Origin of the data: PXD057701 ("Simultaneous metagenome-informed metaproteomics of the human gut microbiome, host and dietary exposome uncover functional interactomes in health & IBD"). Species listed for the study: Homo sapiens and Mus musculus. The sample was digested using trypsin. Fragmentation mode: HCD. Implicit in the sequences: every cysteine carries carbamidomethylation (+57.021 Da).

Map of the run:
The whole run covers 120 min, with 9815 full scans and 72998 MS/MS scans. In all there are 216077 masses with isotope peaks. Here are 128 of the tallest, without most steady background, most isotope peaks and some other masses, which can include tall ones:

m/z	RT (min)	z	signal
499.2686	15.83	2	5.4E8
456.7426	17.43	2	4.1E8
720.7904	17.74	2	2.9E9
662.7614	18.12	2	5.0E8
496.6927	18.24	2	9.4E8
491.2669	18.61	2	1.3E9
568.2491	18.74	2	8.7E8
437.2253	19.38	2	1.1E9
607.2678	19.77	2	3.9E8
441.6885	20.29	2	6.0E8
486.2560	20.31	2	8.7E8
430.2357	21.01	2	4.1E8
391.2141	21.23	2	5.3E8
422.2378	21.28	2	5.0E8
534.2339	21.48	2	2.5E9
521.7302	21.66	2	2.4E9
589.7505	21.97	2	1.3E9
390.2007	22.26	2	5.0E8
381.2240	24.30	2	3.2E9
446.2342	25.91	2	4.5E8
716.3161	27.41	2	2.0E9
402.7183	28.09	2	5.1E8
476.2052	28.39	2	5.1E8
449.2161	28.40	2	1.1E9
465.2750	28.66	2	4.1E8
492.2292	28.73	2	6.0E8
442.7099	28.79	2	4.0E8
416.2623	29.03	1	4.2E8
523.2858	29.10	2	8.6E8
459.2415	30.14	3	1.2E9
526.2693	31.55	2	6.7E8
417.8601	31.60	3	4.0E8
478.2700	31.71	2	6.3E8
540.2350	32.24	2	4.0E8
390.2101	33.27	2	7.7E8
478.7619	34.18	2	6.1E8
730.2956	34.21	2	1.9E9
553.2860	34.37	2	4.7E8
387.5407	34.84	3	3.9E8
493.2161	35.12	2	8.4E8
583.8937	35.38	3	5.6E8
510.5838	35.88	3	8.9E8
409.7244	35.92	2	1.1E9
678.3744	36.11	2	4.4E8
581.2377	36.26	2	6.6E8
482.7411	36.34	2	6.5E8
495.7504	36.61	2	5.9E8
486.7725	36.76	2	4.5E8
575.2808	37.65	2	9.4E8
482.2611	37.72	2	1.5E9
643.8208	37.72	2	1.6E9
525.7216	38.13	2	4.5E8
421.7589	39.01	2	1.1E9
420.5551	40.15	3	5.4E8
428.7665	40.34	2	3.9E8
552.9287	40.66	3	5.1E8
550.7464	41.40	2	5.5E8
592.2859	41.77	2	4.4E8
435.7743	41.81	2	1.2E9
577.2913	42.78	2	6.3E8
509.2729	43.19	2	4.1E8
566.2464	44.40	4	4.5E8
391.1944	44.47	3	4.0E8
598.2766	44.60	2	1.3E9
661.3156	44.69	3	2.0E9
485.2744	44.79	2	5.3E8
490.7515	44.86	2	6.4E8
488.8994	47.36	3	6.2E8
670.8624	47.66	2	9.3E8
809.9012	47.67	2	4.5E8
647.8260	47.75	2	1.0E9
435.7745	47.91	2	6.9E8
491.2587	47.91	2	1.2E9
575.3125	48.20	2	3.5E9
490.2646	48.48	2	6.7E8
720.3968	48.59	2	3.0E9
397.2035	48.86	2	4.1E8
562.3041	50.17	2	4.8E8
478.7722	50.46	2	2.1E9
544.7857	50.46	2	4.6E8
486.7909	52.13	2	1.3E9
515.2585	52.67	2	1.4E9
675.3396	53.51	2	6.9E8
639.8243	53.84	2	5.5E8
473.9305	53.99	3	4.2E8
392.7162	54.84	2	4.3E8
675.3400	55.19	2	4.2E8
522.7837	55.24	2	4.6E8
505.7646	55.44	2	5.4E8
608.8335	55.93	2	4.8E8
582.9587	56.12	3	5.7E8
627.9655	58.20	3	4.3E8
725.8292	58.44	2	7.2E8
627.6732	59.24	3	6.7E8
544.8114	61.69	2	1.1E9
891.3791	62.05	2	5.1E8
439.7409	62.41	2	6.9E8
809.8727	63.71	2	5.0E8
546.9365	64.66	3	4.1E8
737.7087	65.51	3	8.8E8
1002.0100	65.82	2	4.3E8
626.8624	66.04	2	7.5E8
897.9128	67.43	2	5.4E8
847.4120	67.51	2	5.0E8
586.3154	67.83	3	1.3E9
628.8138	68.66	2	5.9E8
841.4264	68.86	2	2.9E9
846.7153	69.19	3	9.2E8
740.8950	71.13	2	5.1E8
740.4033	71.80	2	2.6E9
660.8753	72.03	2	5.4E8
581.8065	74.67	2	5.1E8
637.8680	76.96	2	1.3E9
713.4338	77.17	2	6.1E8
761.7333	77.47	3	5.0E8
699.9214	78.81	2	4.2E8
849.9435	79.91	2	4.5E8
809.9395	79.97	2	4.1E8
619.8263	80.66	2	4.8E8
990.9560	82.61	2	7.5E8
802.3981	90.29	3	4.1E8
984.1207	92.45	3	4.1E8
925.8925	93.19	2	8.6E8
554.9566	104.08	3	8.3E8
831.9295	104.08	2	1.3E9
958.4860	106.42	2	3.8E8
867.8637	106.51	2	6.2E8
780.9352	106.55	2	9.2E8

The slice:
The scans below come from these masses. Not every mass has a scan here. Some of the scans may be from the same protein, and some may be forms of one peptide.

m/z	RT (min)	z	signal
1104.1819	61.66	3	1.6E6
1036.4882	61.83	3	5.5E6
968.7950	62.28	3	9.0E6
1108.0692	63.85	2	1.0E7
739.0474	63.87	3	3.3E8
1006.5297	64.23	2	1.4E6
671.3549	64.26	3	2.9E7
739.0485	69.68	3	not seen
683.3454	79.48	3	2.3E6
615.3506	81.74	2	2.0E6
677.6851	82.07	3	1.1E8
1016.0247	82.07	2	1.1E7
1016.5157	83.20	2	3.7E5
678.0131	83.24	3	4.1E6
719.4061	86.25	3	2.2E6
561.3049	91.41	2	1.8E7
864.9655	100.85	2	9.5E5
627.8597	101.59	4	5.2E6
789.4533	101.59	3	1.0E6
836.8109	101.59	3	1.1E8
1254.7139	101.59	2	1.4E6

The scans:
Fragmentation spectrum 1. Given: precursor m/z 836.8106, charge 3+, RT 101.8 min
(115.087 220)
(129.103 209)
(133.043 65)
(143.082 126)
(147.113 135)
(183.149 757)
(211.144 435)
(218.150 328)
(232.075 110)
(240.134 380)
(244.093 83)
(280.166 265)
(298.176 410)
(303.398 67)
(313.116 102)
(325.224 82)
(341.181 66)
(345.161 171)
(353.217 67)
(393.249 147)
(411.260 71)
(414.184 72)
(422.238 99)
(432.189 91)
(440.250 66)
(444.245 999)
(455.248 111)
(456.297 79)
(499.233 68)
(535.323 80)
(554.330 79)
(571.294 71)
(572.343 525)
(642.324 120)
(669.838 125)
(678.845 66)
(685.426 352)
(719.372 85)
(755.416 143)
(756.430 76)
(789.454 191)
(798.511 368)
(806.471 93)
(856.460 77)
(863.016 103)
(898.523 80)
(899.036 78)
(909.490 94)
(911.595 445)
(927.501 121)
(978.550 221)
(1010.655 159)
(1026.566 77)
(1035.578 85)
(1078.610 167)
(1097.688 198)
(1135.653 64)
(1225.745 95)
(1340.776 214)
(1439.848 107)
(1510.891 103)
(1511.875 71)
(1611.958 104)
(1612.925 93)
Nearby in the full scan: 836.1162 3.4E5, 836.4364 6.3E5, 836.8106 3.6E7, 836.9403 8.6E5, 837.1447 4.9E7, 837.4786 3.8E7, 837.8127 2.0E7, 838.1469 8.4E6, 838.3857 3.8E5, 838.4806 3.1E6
Ranked matches:
1) AAPLSLCALTAVDQSVLLLKPEAK: near certain
Labelled peaks:
  147.11 y1
  218.15 y2
  444.25 y4
  572.34 y5
  685.43 y6
  798.51 y7
  911.60 y8
  456.30 y8 2+
  1010.66 y9
  1097.69 y10
  1225.75 y11
  1340.78 y12
  1439.85 y13
  1510.89 y14
  1611.96 y15
  806.47 y15 2+
  863.02 y16 2+
  898.52 y17 2+
  978.55 y18 2+
  1078.61 y20 2+
  789.45 y22 3+
  143.08 b2
  240.13 b3
  353.22 b4
  440.25 b5
  129.10 y1-H2O
  554.33 y5-H2O
  1026.57 y19-NH3 2+
  422.24 b5-H2O
  535.32 b6-H2O
  115.09 a2
  325.22 a4
  183.15 int(PL-CO)
  211.14 int(PL)
  232.08 int(CA)
  244.09 int(DQ)
  280.17 int(PLS-H2O)
  298.18 int(PLS)
  345.16 int(LCA)
  411.26 int(PLSL)
  432.19 int(SLCA)
  571.29 int(PLSLC)
  642.32 int(PLSLCA)
  133.04 imm(C(cam))

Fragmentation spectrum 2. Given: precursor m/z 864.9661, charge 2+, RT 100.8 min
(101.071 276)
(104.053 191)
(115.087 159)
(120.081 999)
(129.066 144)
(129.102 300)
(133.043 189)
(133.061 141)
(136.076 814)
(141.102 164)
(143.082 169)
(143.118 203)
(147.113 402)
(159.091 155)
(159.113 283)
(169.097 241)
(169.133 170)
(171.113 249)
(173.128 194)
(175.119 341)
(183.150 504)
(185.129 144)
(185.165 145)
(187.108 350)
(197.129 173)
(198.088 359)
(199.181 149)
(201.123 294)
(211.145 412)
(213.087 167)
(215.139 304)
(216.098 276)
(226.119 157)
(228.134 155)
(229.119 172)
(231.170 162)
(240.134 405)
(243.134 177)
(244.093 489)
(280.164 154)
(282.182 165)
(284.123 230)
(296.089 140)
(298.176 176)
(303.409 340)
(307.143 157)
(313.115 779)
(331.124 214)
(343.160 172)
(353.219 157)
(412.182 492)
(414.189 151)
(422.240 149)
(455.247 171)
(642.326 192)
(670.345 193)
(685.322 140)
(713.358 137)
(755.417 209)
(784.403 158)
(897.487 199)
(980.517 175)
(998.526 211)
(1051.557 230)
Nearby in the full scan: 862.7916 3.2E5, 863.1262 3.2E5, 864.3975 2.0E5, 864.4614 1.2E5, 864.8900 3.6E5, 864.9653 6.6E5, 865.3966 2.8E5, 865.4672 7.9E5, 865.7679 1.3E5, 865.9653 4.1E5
Compared with scan 1, the neutral mass is about 779.49 Da lighter. The peaks in common include scan 1's b2, b3 and b4. Moved by the same mass: scan 1's y9 to 231.17 (y2 here).
Ranked matches:
1) AAPLSLCALTAVDQSVL: very likely
Labelled peaks:
  231.17 y2
  143.08 b2
  240.13 b3
  353.22 b4
  784.40 b8
  897.49 b9
  998.53 b10
  422.24 b5-H2O
  980.52 b10-H2O
  1051.56 b11-H2O
  115.09 a2
  101.07 imm(Q)
  133.04 imm(C(cam))

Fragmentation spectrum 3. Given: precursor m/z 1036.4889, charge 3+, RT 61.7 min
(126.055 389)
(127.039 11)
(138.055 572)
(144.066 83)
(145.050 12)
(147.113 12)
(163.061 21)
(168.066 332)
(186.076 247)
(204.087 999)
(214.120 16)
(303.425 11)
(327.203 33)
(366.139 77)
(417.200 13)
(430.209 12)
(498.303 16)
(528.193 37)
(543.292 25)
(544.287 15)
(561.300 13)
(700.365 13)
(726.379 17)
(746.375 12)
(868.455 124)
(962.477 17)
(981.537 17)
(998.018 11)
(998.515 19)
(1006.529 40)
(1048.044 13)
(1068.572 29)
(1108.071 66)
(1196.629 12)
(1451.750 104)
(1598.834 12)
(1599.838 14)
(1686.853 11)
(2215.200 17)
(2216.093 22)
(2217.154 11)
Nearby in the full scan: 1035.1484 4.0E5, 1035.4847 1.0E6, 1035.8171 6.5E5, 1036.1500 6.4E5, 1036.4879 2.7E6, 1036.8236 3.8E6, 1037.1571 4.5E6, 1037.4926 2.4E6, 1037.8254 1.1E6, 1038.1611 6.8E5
Ranked matches:
1) VN[Glycan:HexNAc3Hex3]LSFPSAQSLPASDTHLK: very likely
Labelled peaks:
  147.11 y1
  498.30 y4
  700.37 y6
  868.46 y8
  981.54 y9
  1068.57 y10
  1196.63 y11
  1451.75 y14
  726.38 y14 2+
  214.12 b2
  327.20 b3
  561.30 b5
  543.29 b5-H2O
  138.06 HexNAc fragment
  144.07 HexNAc fragment
  168.07 HexNAc-2H2O
  186.08 HexNAc-H2O
  204.09 HexNAc
  366.14 HexHexNAc
  528.19 Hex2HexNAc
  1006.53 Y0 2+
  1108.07 Y1 2+

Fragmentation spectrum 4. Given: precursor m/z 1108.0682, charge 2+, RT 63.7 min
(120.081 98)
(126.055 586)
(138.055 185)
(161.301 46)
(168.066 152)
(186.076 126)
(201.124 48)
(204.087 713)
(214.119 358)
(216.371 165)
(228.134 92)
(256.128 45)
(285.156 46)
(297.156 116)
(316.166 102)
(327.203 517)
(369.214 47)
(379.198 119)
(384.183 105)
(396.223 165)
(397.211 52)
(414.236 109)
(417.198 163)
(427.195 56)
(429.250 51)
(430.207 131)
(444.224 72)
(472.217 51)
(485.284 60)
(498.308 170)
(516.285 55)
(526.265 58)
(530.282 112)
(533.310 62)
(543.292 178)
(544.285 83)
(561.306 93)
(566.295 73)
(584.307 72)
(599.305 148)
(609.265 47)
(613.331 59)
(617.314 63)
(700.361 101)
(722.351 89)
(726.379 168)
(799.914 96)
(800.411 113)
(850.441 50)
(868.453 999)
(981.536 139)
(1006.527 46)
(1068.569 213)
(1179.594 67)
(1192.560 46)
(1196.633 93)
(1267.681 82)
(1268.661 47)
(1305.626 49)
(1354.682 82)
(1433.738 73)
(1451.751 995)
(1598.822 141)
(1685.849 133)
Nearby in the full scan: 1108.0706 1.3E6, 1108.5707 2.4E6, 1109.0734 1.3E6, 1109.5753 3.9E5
Ranked matches:
1) VN[HexNAc]LSFPSAQSLPASDTHLK: very likely
Labelled peaks:
  498.31 y4
  613.33 y5
  700.36 y6
  868.45 y8
  981.54 y9
  1068.57 y10
  1196.63 y11
  1451.75 y14
  726.38 y14 2+
  1598.82 y15
  799.91 y15 2+
  1685.85 y16
  417.20 b2
  530.28 b3
  617.31 b4
  850.44 y8-H2O
  1179.59 y11-NH3
  1433.74 y14-H2O
  599.31 b4-H2O
  201.12 int(LS)
  256.13 int(PSA)
  369.21 int(SLPA)
  584.31 int(PSAQSL)
  609.27 int(PASDTH)
  120.08 imm(F)
  800.41 y15 2+ 13C

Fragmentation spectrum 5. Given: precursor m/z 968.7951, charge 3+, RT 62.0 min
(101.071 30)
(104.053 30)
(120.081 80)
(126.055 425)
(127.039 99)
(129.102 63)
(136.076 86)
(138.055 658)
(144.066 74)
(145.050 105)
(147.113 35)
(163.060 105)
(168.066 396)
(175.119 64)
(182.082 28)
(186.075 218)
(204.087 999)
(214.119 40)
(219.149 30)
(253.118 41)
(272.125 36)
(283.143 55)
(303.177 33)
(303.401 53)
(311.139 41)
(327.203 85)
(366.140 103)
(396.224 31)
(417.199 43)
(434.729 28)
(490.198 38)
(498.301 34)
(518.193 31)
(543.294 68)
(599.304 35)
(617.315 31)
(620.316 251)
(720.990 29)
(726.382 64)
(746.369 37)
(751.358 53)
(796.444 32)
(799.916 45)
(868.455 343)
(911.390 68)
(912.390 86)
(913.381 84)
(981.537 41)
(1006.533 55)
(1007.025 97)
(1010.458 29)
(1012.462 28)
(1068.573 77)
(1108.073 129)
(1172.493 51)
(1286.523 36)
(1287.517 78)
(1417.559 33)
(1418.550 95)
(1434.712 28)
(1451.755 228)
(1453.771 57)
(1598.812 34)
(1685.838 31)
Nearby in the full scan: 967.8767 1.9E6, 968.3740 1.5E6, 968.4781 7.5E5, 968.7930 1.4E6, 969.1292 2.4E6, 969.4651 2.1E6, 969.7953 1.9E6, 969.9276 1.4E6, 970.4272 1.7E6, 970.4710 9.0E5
Ranked matches:
1) VN[Glycan:HexNAc2Hex3]LSFPSAQSLPASDTHLK: very likely
Labelled peaks:
  147.11 y1
  498.30 y4
  868.46 y8
  434.73 y8 2+
  981.54 y9
  1068.57 y10
  1451.76 y14
  726.38 y14 2+
  1598.81 y15
  799.92 y15 2+
  1685.84 y16
  214.12 b2
  327.20 b3
  129.10 y1-H2O
  1434.71 y14-NH3
  396.22 b4-H2O
  543.29 b5-H2O
  138.06 HexNAc fragment
  144.07 HexNAc fragment
  168.07 HexNAc-2H2O
  186.08 HexNAc-H2O
  204.09 HexNAc
  366.14 HexHexNAc
  1006.53 Y0 2+
  1108.07 Y1 2+
  101.07 imm(Q)
  120.08 imm(F)

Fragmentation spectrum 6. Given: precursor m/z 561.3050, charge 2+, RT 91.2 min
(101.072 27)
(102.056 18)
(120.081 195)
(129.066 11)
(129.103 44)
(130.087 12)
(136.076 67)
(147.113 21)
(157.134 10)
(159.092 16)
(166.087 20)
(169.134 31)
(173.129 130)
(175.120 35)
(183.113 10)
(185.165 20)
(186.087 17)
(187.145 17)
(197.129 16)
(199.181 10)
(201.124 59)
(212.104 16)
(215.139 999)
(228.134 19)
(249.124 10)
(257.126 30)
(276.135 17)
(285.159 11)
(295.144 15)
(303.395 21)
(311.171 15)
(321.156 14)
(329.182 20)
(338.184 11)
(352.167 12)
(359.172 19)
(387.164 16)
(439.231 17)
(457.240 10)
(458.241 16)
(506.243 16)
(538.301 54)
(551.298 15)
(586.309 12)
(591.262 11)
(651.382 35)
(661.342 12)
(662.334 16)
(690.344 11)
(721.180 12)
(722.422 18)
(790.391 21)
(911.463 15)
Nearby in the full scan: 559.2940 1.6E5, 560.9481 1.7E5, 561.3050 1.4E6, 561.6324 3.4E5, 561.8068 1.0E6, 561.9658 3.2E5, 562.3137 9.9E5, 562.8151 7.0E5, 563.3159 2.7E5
Ranked matches:
1) TVQGAFFGVPV: likely
Labelled peaks:
  215.14 y2
  201.12 b2
  329.18 b3
  457.24 b5
  197.13 y2-H2O
  183.11 b2-H2O
  311.17 b3-H2O
  439.23 b5-H2O
  586.31 b6-H2O
  790.39 b8-H2O
  173.13 a2
  129.07 int(GA)
  186.09 int(QG)
  228.13 int(VQ)
  257.13 int(QGA)
  276.14 int(GAF)
  295.14 int(FF)
  352.17 int(FFG)
  101.07 imm(Q)
  120.08 imm(F)

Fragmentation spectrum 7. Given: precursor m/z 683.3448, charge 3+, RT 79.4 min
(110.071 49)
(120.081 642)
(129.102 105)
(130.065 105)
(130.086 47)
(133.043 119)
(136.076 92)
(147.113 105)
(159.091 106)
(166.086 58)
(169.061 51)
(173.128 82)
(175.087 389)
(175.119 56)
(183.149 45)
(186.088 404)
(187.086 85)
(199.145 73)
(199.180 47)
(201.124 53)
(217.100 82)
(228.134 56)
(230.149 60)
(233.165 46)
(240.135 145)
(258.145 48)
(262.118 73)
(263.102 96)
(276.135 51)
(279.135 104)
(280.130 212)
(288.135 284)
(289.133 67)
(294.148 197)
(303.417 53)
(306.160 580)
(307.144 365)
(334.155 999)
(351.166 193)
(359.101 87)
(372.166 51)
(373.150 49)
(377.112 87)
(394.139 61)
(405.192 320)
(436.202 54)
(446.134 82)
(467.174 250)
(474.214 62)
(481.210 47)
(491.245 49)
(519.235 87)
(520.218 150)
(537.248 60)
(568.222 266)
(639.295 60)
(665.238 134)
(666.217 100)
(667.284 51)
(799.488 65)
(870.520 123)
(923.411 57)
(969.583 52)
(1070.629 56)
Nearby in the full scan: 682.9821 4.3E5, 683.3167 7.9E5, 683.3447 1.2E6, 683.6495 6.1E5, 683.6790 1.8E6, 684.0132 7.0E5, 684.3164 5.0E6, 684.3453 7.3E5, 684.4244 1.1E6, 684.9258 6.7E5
Ranked matches:
1) GSIFNLGSHVLSLEQGN[Deamidated]M[Oxidation]K: toss-up
Labelled peaks:
  147.11 y1
  294.15 y2
  923.41 y8
  258.15 b3
  129.10 y1-H2O
  130.09 y1-NH3
  240.14 b3-H2O
  230.15 a3
  110.07 imm(H)
  120.08 imm(F)

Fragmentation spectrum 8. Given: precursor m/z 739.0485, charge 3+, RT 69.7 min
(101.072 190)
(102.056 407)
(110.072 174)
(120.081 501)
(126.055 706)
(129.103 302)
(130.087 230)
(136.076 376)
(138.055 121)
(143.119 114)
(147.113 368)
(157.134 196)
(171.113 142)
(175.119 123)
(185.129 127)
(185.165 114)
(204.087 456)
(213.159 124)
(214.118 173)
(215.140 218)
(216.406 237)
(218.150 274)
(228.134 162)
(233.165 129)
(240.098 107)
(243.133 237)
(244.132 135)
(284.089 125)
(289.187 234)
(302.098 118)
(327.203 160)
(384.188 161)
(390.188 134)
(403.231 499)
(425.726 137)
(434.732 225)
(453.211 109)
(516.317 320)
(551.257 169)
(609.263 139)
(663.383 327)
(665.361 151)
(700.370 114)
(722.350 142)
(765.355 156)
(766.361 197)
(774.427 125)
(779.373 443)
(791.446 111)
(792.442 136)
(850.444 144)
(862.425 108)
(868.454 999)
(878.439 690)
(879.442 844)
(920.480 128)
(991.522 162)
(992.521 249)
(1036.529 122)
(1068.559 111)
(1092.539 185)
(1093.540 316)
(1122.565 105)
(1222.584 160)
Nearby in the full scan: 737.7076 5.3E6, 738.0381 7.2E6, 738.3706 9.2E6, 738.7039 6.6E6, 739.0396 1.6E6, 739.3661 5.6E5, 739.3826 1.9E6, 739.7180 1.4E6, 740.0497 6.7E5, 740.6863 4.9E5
Ranked matches:
1) VNLSFPS[HexNAc]AQSLPASDTHLK: long shot
2) VNLS[HexNAc]FPSAQSLPASDTHLK: long shot
Positional isomers that this scan does not fully resolve.
Labelled peaks for the first candidate:
  147.11 y1
  700.37 y6
  868.45 y8
  434.73 y8 2+
  1068.56 y10
  214.12 b2
  327.20 b3
  129.10 y1-H2O
  130.09 y1-NH3
  850.44 y8-H2O
  425.73 y8-H2O 2+
  992.52 y17-H2O 2+
  609.26 int(PASDTH)
  101.07 imm(Q)
  110.07 imm(H)
  120.08 imm(F)

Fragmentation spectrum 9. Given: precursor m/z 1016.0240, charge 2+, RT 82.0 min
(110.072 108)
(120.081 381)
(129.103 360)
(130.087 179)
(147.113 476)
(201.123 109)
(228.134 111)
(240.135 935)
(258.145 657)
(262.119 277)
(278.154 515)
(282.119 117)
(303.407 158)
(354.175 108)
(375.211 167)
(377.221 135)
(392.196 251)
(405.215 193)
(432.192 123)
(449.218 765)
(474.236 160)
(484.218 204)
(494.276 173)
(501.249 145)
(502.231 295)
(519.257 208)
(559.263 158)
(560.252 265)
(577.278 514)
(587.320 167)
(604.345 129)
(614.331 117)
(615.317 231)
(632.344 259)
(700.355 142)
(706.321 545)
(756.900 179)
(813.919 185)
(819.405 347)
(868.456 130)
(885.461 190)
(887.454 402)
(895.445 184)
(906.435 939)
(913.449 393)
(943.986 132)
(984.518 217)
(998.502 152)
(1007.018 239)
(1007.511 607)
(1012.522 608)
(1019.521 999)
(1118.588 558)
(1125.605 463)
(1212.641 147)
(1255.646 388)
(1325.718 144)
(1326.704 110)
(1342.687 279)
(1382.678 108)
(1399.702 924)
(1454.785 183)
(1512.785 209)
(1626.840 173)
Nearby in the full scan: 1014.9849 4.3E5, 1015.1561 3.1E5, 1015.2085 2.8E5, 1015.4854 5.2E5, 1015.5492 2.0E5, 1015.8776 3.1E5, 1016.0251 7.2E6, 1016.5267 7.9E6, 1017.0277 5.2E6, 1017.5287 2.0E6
Ranked matches:
1) GSIFNLGSHVLSLEQGNMK: near certain
Labelled peaks:
  147.11 y1
  278.15 y2
  392.20 y3
  449.22 y4
  577.28 y5
  706.32 y6
  819.41 y7
  906.44 y8
  1019.52 y9
  1118.59 y10
  1255.65 y11
  1342.69 y12
  1399.70 y13
  700.36 y13 2+
  1512.79 y14
  756.90 y14 2+
  1626.84 y15
  813.92 y15 2+
  887.45 y16 2+
  943.99 y17 2+
  258.15 b3
  405.22 b4
  519.26 b5
  632.34 b6
  913.45 b9
  1012.52 b10
  1125.61 b11
  1212.64 b12
  1325.72 b13
  129.10 y1-H2O
  130.09 y1-NH3
  432.19 y4-NH3
  560.25 y5-NH3
  1382.68 y13-NH3
  240.14 b3-H2O
  501.25 b5-H2O
  502.23 b5-NH3
  614.33 b6-H2O
  615.32 b6-NH3
  895.45 b9-H2O
  377.22 a4
  604.35 a6
  885.46 a9
  1007.02 p-H2O 2+
  1007.51 p-NH3 2+
  201.12 int(SI)
  228.13 int(NL)
  262.12 int(FN)
  282.12 int(GSH)
  110.07 imm(H)
  120.08 imm(F)

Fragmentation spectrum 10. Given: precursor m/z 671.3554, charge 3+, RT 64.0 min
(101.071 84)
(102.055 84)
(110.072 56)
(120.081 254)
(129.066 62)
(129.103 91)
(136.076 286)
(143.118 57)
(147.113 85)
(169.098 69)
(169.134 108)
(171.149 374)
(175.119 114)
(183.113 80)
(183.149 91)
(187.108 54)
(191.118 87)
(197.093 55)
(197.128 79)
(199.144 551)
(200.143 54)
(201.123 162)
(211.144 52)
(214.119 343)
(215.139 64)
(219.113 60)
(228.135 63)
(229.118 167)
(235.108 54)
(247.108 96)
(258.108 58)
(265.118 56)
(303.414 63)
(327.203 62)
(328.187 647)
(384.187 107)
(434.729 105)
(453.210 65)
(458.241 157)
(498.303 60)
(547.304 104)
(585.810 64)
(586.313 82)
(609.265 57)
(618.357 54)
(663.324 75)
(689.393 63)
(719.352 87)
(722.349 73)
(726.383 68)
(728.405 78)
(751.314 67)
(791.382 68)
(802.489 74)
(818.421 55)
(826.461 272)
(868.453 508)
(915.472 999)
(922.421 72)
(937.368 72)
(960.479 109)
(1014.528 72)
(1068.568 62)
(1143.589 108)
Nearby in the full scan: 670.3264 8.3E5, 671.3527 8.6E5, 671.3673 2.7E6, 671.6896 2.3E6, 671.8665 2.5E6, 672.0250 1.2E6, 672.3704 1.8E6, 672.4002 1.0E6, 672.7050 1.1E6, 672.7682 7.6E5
Compared with scan 4, this peptide measures about 203.08 Da lighter. The peaks in common include that scan's y4, y8, y10 and y14 2+. Moved by the same mass: scan 4's b2 to 214.12, b3 to 327.20.
Ranked matches:
1) VNLSFPSAQSLPASDTHLK: very likely
Labelled peaks:
  147.11 y1
  498.30 y4
  868.45 y8
  434.73 y8 2+
  1068.57 y10
  726.38 y14 2+
  214.12 b2
  327.20 b3
  129.10 y1-H2O
  197.09 b2-NH3
  101.07 imm(Q)
  110.07 imm(H)
  120.08 imm(F)

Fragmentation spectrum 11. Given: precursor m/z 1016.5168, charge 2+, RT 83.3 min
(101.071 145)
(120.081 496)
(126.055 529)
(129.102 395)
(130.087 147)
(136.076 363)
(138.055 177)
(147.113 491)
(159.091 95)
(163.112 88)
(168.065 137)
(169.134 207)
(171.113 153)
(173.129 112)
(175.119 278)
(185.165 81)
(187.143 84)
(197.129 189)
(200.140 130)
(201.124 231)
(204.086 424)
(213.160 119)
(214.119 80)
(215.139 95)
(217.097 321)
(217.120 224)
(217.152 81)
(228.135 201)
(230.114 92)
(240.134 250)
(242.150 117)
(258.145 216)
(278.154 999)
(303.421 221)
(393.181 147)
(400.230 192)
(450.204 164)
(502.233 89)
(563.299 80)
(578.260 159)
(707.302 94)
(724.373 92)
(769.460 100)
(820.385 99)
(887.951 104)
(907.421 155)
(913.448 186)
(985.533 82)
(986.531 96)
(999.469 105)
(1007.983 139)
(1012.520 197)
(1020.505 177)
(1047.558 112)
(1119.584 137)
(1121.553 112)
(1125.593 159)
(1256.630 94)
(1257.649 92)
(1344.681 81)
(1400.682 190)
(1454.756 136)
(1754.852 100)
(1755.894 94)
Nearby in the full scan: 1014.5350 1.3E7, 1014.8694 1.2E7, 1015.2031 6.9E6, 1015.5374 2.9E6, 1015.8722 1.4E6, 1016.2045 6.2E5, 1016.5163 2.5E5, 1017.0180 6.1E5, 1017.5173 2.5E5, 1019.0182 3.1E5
Relative to scan 9, this peptide measures about 0.99 Da heavier. Recurring here: that scan's b3, b9, b10, b11, y1 and y2. Shifted by that mass: scan 9's y3 to 393.18, y4 to 450.20, y5 to 578.26, y6 to 707.30, y7 to 820.39.
Ranked matches:
1) GSIFNLGSHVLSLEQGN[Deamidated]MK: near certain
Labelled peaks:
  147.11 y1
  278.15 y2
  393.18 y3
  450.20 y4
  578.26 y5
  707.30 y6
  820.39 y7
  907.42 y8
  1020.51 y9
  1119.58 y10
  1256.63 y11
  1400.68 y13
  887.95 y16 2+
  258.15 b3
  913.45 b9
  1012.52 b10
  1125.59 b11
  563.30 b11 2+
  1454.76 b14
  1754.85 b17
  129.10 y1-H2O
  130.09 y1-NH3
  240.13 b3-H2O
  502.23 b5-NH3
  1007.98 p-NH3 2+
  171.11 int(LG)
  173.13 int(SI-CO)
  185.17 int(VL-CO)
  200.14 int(NL-CO)
  201.12 int(SI)
  213.16 int(VL)
  228.14 int(NL)
  101.07 imm(Q)
  120.08 imm(F)

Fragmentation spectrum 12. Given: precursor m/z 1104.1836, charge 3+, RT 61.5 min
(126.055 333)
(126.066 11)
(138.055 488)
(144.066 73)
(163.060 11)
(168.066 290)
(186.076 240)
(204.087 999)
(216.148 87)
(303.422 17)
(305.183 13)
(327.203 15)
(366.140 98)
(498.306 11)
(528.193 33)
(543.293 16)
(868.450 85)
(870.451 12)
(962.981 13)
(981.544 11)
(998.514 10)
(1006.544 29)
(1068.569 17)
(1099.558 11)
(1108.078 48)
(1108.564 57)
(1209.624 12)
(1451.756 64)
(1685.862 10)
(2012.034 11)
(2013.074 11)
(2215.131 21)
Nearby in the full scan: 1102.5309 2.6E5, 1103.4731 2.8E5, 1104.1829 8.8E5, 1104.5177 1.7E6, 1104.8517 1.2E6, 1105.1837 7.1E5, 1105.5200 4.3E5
Ranked matches:
1) VN[Glycan:HexNAc4Hex3]LSFPSAQSLPASDTHLK: very likely
Labelled peaks:
  498.31 y4
  868.45 y8
  981.54 y9
  1068.57 y10
  1451.76 y14
  1685.86 y16
  327.20 b3
  543.29 b5-H2O
  138.06 HexNAc fragment
  144.07 HexNAc fragment
  168.07 HexNAc-2H2O
  186.08 HexNAc-H2O
  204.09 HexNAc
  366.14 HexHexNAc
  528.19 Hex2HexNAc
  1006.54 Y0 2+
  1108.08 Y1 2+
  1209.62 Y2 2+
  2012.03 Y0
  2215.13 Y1

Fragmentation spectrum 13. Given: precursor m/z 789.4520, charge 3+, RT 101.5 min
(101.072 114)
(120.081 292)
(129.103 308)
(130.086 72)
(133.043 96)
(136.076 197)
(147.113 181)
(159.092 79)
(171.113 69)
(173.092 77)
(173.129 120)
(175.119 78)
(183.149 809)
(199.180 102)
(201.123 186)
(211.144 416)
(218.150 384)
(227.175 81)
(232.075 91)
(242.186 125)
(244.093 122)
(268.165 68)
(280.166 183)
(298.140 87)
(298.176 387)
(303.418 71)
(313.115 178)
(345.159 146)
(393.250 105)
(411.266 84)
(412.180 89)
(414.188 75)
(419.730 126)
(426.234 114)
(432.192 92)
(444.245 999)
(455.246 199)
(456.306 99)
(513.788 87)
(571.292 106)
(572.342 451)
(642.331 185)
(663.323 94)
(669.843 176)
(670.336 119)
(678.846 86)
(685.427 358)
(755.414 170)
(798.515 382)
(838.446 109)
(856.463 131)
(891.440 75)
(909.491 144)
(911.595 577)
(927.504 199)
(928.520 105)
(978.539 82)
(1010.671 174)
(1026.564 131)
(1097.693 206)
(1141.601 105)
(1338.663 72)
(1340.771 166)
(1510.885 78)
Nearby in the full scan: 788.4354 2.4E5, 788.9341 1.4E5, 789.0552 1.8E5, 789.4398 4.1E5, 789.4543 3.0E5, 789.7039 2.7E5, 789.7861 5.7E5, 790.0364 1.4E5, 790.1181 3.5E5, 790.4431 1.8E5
Compared with scan 1, the neutral mass is about 142.08 Da lighter. The two peak together, so the shorter may have broken off the longer in the ion source. The peaks in common include that scan's y7, y8, y8 2+, y9, y10, y12, y14 and y18 2+. Shifted by that mass: scan 1's b4 to 211.14 (b2 here), b5 to 298.18 (b3 here).
Ranked matches:
1) PLSLCALTAVDQSVLLLKPEAK: near certain
Labelled peaks:
  147.11 y1
  218.15 y2
  444.25 y4
  572.34 y5
  685.43 y6
  798.52 y7
  911.60 y8
  456.31 y8 2+
  1010.67 y9
  1097.69 y10
  1340.77 y12
  1510.89 y14
  978.54 y18 2+
  211.14 b2
  298.18 b3
  411.27 b4
  571.29 b5
  642.33 b6
  755.41 b7
  856.46 b8
  927.50 b9
  1026.56 b10
  1141.60 b11
  129.10 y1-H2O
  130.09 y1-NH3
  201.12 y2-NH3
  426.23 y4-H2O
  280.17 b3-H2O
  393.25 b4-H2O
  838.45 b8-H2O
  909.49 b9-H2O
  1338.66 b13-H2O
  183.15 a2
  171.11 int(AV)
  173.09 int(TA)
  199.18 int(LL-CO)
  227.18 int(LL)
  232.08 int(CA)
  242.19 int(LK)
  244.09 int(DQ)
  298.14 int(PEA)
  345.16 int(LCA)
  432.19 int(SLCA)
  101.07 imm(Q)
  133.04 imm(C(cam))

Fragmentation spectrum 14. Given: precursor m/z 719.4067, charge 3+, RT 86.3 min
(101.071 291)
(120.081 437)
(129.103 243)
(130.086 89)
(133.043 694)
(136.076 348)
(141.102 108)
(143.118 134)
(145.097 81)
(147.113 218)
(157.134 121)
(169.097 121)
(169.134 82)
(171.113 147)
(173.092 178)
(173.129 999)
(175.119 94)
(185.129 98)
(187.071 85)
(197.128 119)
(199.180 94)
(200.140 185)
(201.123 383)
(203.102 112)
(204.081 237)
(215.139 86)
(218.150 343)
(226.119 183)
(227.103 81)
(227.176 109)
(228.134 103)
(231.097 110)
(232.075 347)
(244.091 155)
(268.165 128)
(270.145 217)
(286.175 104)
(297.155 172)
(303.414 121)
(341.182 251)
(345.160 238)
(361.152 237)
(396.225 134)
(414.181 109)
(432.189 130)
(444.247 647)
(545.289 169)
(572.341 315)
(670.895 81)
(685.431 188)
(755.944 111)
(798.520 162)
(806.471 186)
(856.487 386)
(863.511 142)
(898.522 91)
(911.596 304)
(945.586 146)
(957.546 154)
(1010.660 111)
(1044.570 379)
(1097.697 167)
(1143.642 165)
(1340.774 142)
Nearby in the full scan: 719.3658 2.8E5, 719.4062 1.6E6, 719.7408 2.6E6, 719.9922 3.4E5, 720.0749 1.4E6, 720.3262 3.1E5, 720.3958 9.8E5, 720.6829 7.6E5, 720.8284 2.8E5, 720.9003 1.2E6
Against scan 13, this peptide measures about 210.14 Da lighter. Recurring here: scan 13's y4, y5, y6, y7, y8, y9, y10 and y12. Moved by the same mass: that scan's b4 to 201.12 (b2 here), b5 to 361.15 (b3 here), b6 to 432.19 (b4 here).
Ranked matches:
1) SLCALTAVDQSVLLLKPEAK: near certain
Labelled peaks:
  147.11 y1
  218.15 y2
  444.25 y4
  572.34 y5
  685.43 y6
  798.52 y7
  911.60 y8
  1010.66 y9
  1097.70 y10
  1340.77 y12
  670.90 y12 2+
  755.94 y14 2+
  806.47 y15 2+
  898.52 y17 2+
  201.12 b2
  361.15 b3
  432.19 b4
  129.10 y1-H2O
  130.09 y1-NH3
  200.14 y2-H2O
  414.18 b4-H2O
  173.13 a2
  268.17 int(ALT-H2O)
  286.18 int(ALT)
  345.16 int(LCA)
  101.07 imm(Q)
  133.04 imm(C(cam))

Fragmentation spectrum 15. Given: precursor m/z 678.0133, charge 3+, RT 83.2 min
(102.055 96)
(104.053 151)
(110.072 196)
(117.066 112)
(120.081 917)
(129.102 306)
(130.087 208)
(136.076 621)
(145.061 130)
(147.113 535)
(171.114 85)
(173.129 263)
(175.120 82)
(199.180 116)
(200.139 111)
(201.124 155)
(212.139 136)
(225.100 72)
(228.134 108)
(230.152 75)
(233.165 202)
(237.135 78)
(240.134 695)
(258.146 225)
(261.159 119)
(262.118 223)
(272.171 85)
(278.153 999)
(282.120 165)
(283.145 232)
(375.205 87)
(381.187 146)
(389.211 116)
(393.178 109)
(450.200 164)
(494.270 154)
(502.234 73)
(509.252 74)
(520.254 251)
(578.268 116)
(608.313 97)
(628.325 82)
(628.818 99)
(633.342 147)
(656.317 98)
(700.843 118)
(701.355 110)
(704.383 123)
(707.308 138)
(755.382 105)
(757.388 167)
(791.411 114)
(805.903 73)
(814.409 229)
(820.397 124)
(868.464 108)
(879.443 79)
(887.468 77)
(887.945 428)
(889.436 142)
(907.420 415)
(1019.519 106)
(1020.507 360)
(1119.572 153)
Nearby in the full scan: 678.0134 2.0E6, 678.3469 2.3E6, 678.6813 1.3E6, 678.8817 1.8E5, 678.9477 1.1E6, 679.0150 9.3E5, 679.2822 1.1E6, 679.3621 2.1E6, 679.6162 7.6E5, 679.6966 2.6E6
Same neutral mass as scan 11, in a different charge state and at about the same time. Shared peaks include scan 11's y3, y4, y6, y7, y8, y9, y10 and y16 2+.
Ranked matches:
1) GSIFNLGSHVLSLEQGN[Deamidated]MK: near certain
Labelled peaks:
  147.11 y1
  278.15 y2
  393.18 y3
  450.20 y4
  707.31 y6
  820.40 y7
  907.42 y8
  1020.51 y9
  1119.57 y10
  628.82 y11 2+
  700.84 y13 2+
  757.39 y14 2+
  814.41 y15 2+
  887.95 y16 2+
  145.06 b2
  258.15 b3
  129.10 y1-H2O
  130.09 y1-NH3
  805.90 y15-NH3 2+
  240.13 b3-H2O
  502.23 b5-NH3
  117.07 a2
  230.15 a3
  171.11 int(LG)
  173.13 int(SI-CO)
  200.14 int(NL-CO)
  201.12 int(SI)
  225.10 int(SH)
  228.13 int(NL)
  233.17 int(IF-CO)
  237.14 int(HV)
  261.16 int(IF)
  262.12 int(FN)
  282.12 int(GSH)
  375.21 int(IFN)
  381.19 int(GSHV)
  102.06 imm(E)
  104.05 imm(M)
  110.07 imm(H)
  120.08 imm(F)

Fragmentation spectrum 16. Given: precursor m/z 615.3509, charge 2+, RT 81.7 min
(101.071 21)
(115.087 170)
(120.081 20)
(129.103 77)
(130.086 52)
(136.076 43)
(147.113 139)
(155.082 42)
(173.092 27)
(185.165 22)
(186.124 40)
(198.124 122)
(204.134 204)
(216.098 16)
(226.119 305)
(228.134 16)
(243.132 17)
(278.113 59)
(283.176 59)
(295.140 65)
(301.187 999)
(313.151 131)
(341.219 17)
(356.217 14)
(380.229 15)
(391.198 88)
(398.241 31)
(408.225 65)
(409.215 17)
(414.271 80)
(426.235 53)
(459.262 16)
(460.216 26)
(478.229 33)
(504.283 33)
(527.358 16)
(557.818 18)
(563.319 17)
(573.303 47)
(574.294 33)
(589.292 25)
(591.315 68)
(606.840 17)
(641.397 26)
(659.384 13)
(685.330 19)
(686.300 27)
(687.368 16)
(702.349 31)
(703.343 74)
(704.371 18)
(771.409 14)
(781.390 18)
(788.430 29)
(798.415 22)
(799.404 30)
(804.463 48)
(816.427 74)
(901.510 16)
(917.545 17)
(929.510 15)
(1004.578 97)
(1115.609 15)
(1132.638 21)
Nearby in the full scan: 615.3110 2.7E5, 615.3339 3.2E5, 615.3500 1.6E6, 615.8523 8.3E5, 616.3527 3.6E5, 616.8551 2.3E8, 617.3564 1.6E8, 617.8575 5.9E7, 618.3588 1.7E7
Ranked matches:
1) PQSIYNLLPGK: near certain
Labelled peaks:
  147.11 y1
  204.13 y2
  301.19 y3
  414.27 y4
  527.36 y5
  641.40 y6
  804.46 y7
  917.55 y8
  1004.58 y9
  1132.64 y10
  226.12 b2
  313.15 b3
  426.24 b4
  703.34 b6
  816.43 b7
  929.51 b8
  129.10 y1-H2O
  130.09 y1-NH3
  186.12 y2-H2O
  283.18 y3-H2O
  1115.61 y10-NH3
  557.82 y10-H2O 2+
  295.14 b3-H2O
  408.23 b4-H2O
  685.33 b6-H2O
  798.42 b7-H2O
  799.40 b7-NH3
  198.12 a2
  398.24 a4
  788.43 a7
  901.51 a8
  606.84 p-NH3 2+
  155.08 int(PG)
  216.10 int(QS)
  228.13 int(NL)
  278.11 int(YN)
  341.22 int(NLL)
  391.20 int(IYN)
  478.23 int(SIYN)
  504.28 int(IYNL)
  101.07 imm(Q)
  136.08 imm(Y)

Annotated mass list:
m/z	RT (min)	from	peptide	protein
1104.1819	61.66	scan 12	VN[Glycan:HexNAc4Hex3]LSFPSAQSLPASDTHLK	Pzp
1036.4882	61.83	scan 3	VN[Glycan:HexNAc3Hex3]LSFPSAQSLPASDTHLK	Pzp
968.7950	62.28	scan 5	VN[Glycan:HexNAc2Hex3]LSFPSAQSLPASDTHLK	Pzp
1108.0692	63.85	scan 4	VN[HexNAc]LSFPSAQSLPASDTHLK	Pzp
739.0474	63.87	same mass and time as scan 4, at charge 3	VN[HexNAc]LSFPSAQSLPASDTHLK	Pzp
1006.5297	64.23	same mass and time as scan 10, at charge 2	VNLSFPSAQSLPASDTHLK	Pzp
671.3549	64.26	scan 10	VNLSFPSAQSLPASDTHLK	Pzp
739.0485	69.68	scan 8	VNLSFPS[HexNAc]AQSLPASDTHLK (only a guess)	Pzp, if the peptide is right
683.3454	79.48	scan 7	GSIFNLGSHVLSLEQGN[Deamidated]M[Oxidation]K (only a guess)	Pzp, if the peptide is right
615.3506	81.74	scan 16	PQSIYNLLPGK	Pzp
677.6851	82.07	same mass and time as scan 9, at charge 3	GSIFNLGSHVLSLEQGNMK	Pzp
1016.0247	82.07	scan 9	GSIFNLGSHVLSLEQGNMK	Pzp
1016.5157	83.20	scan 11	GSIFNLGSHVLSLEQGN[Deamidated]MK	Pzp
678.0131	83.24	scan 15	GSIFNLGSHVLSLEQGN[Deamidated]MK	Pzp
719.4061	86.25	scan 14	SLCALTAVDQSVLLLKPEAK	Pzp
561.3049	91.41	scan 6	TVQGAFFGVPV (uncertain)	Pzp, if the peptide is right
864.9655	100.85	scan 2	AAPLSLCALTAVDQSVL	Pzp
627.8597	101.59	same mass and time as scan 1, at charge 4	AAPLSLCALTAVDQSVLLLKPEAK	Pzp
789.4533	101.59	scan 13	PLSLCALTAVDQSVLLLKPEAK	Pzp
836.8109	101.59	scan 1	AAPLSLCALTAVDQSVLLLKPEAK	Pzp
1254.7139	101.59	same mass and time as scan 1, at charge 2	AAPLSLCALTAVDQSVLLLKPEAK	Pzp

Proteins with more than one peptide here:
- Scans 1, 2, 3, 4, 5, 9, 10, 11, 12, 13, 14, 15 and 16: 7 peptides of Pregnancy zone protein (Pzp, Q61838, Mus musculus). These scans cover residues 502-520, 567-585, 588-611 and 614-624 of its 1495 residues. Scans 6, 7 and 8 may belong here too.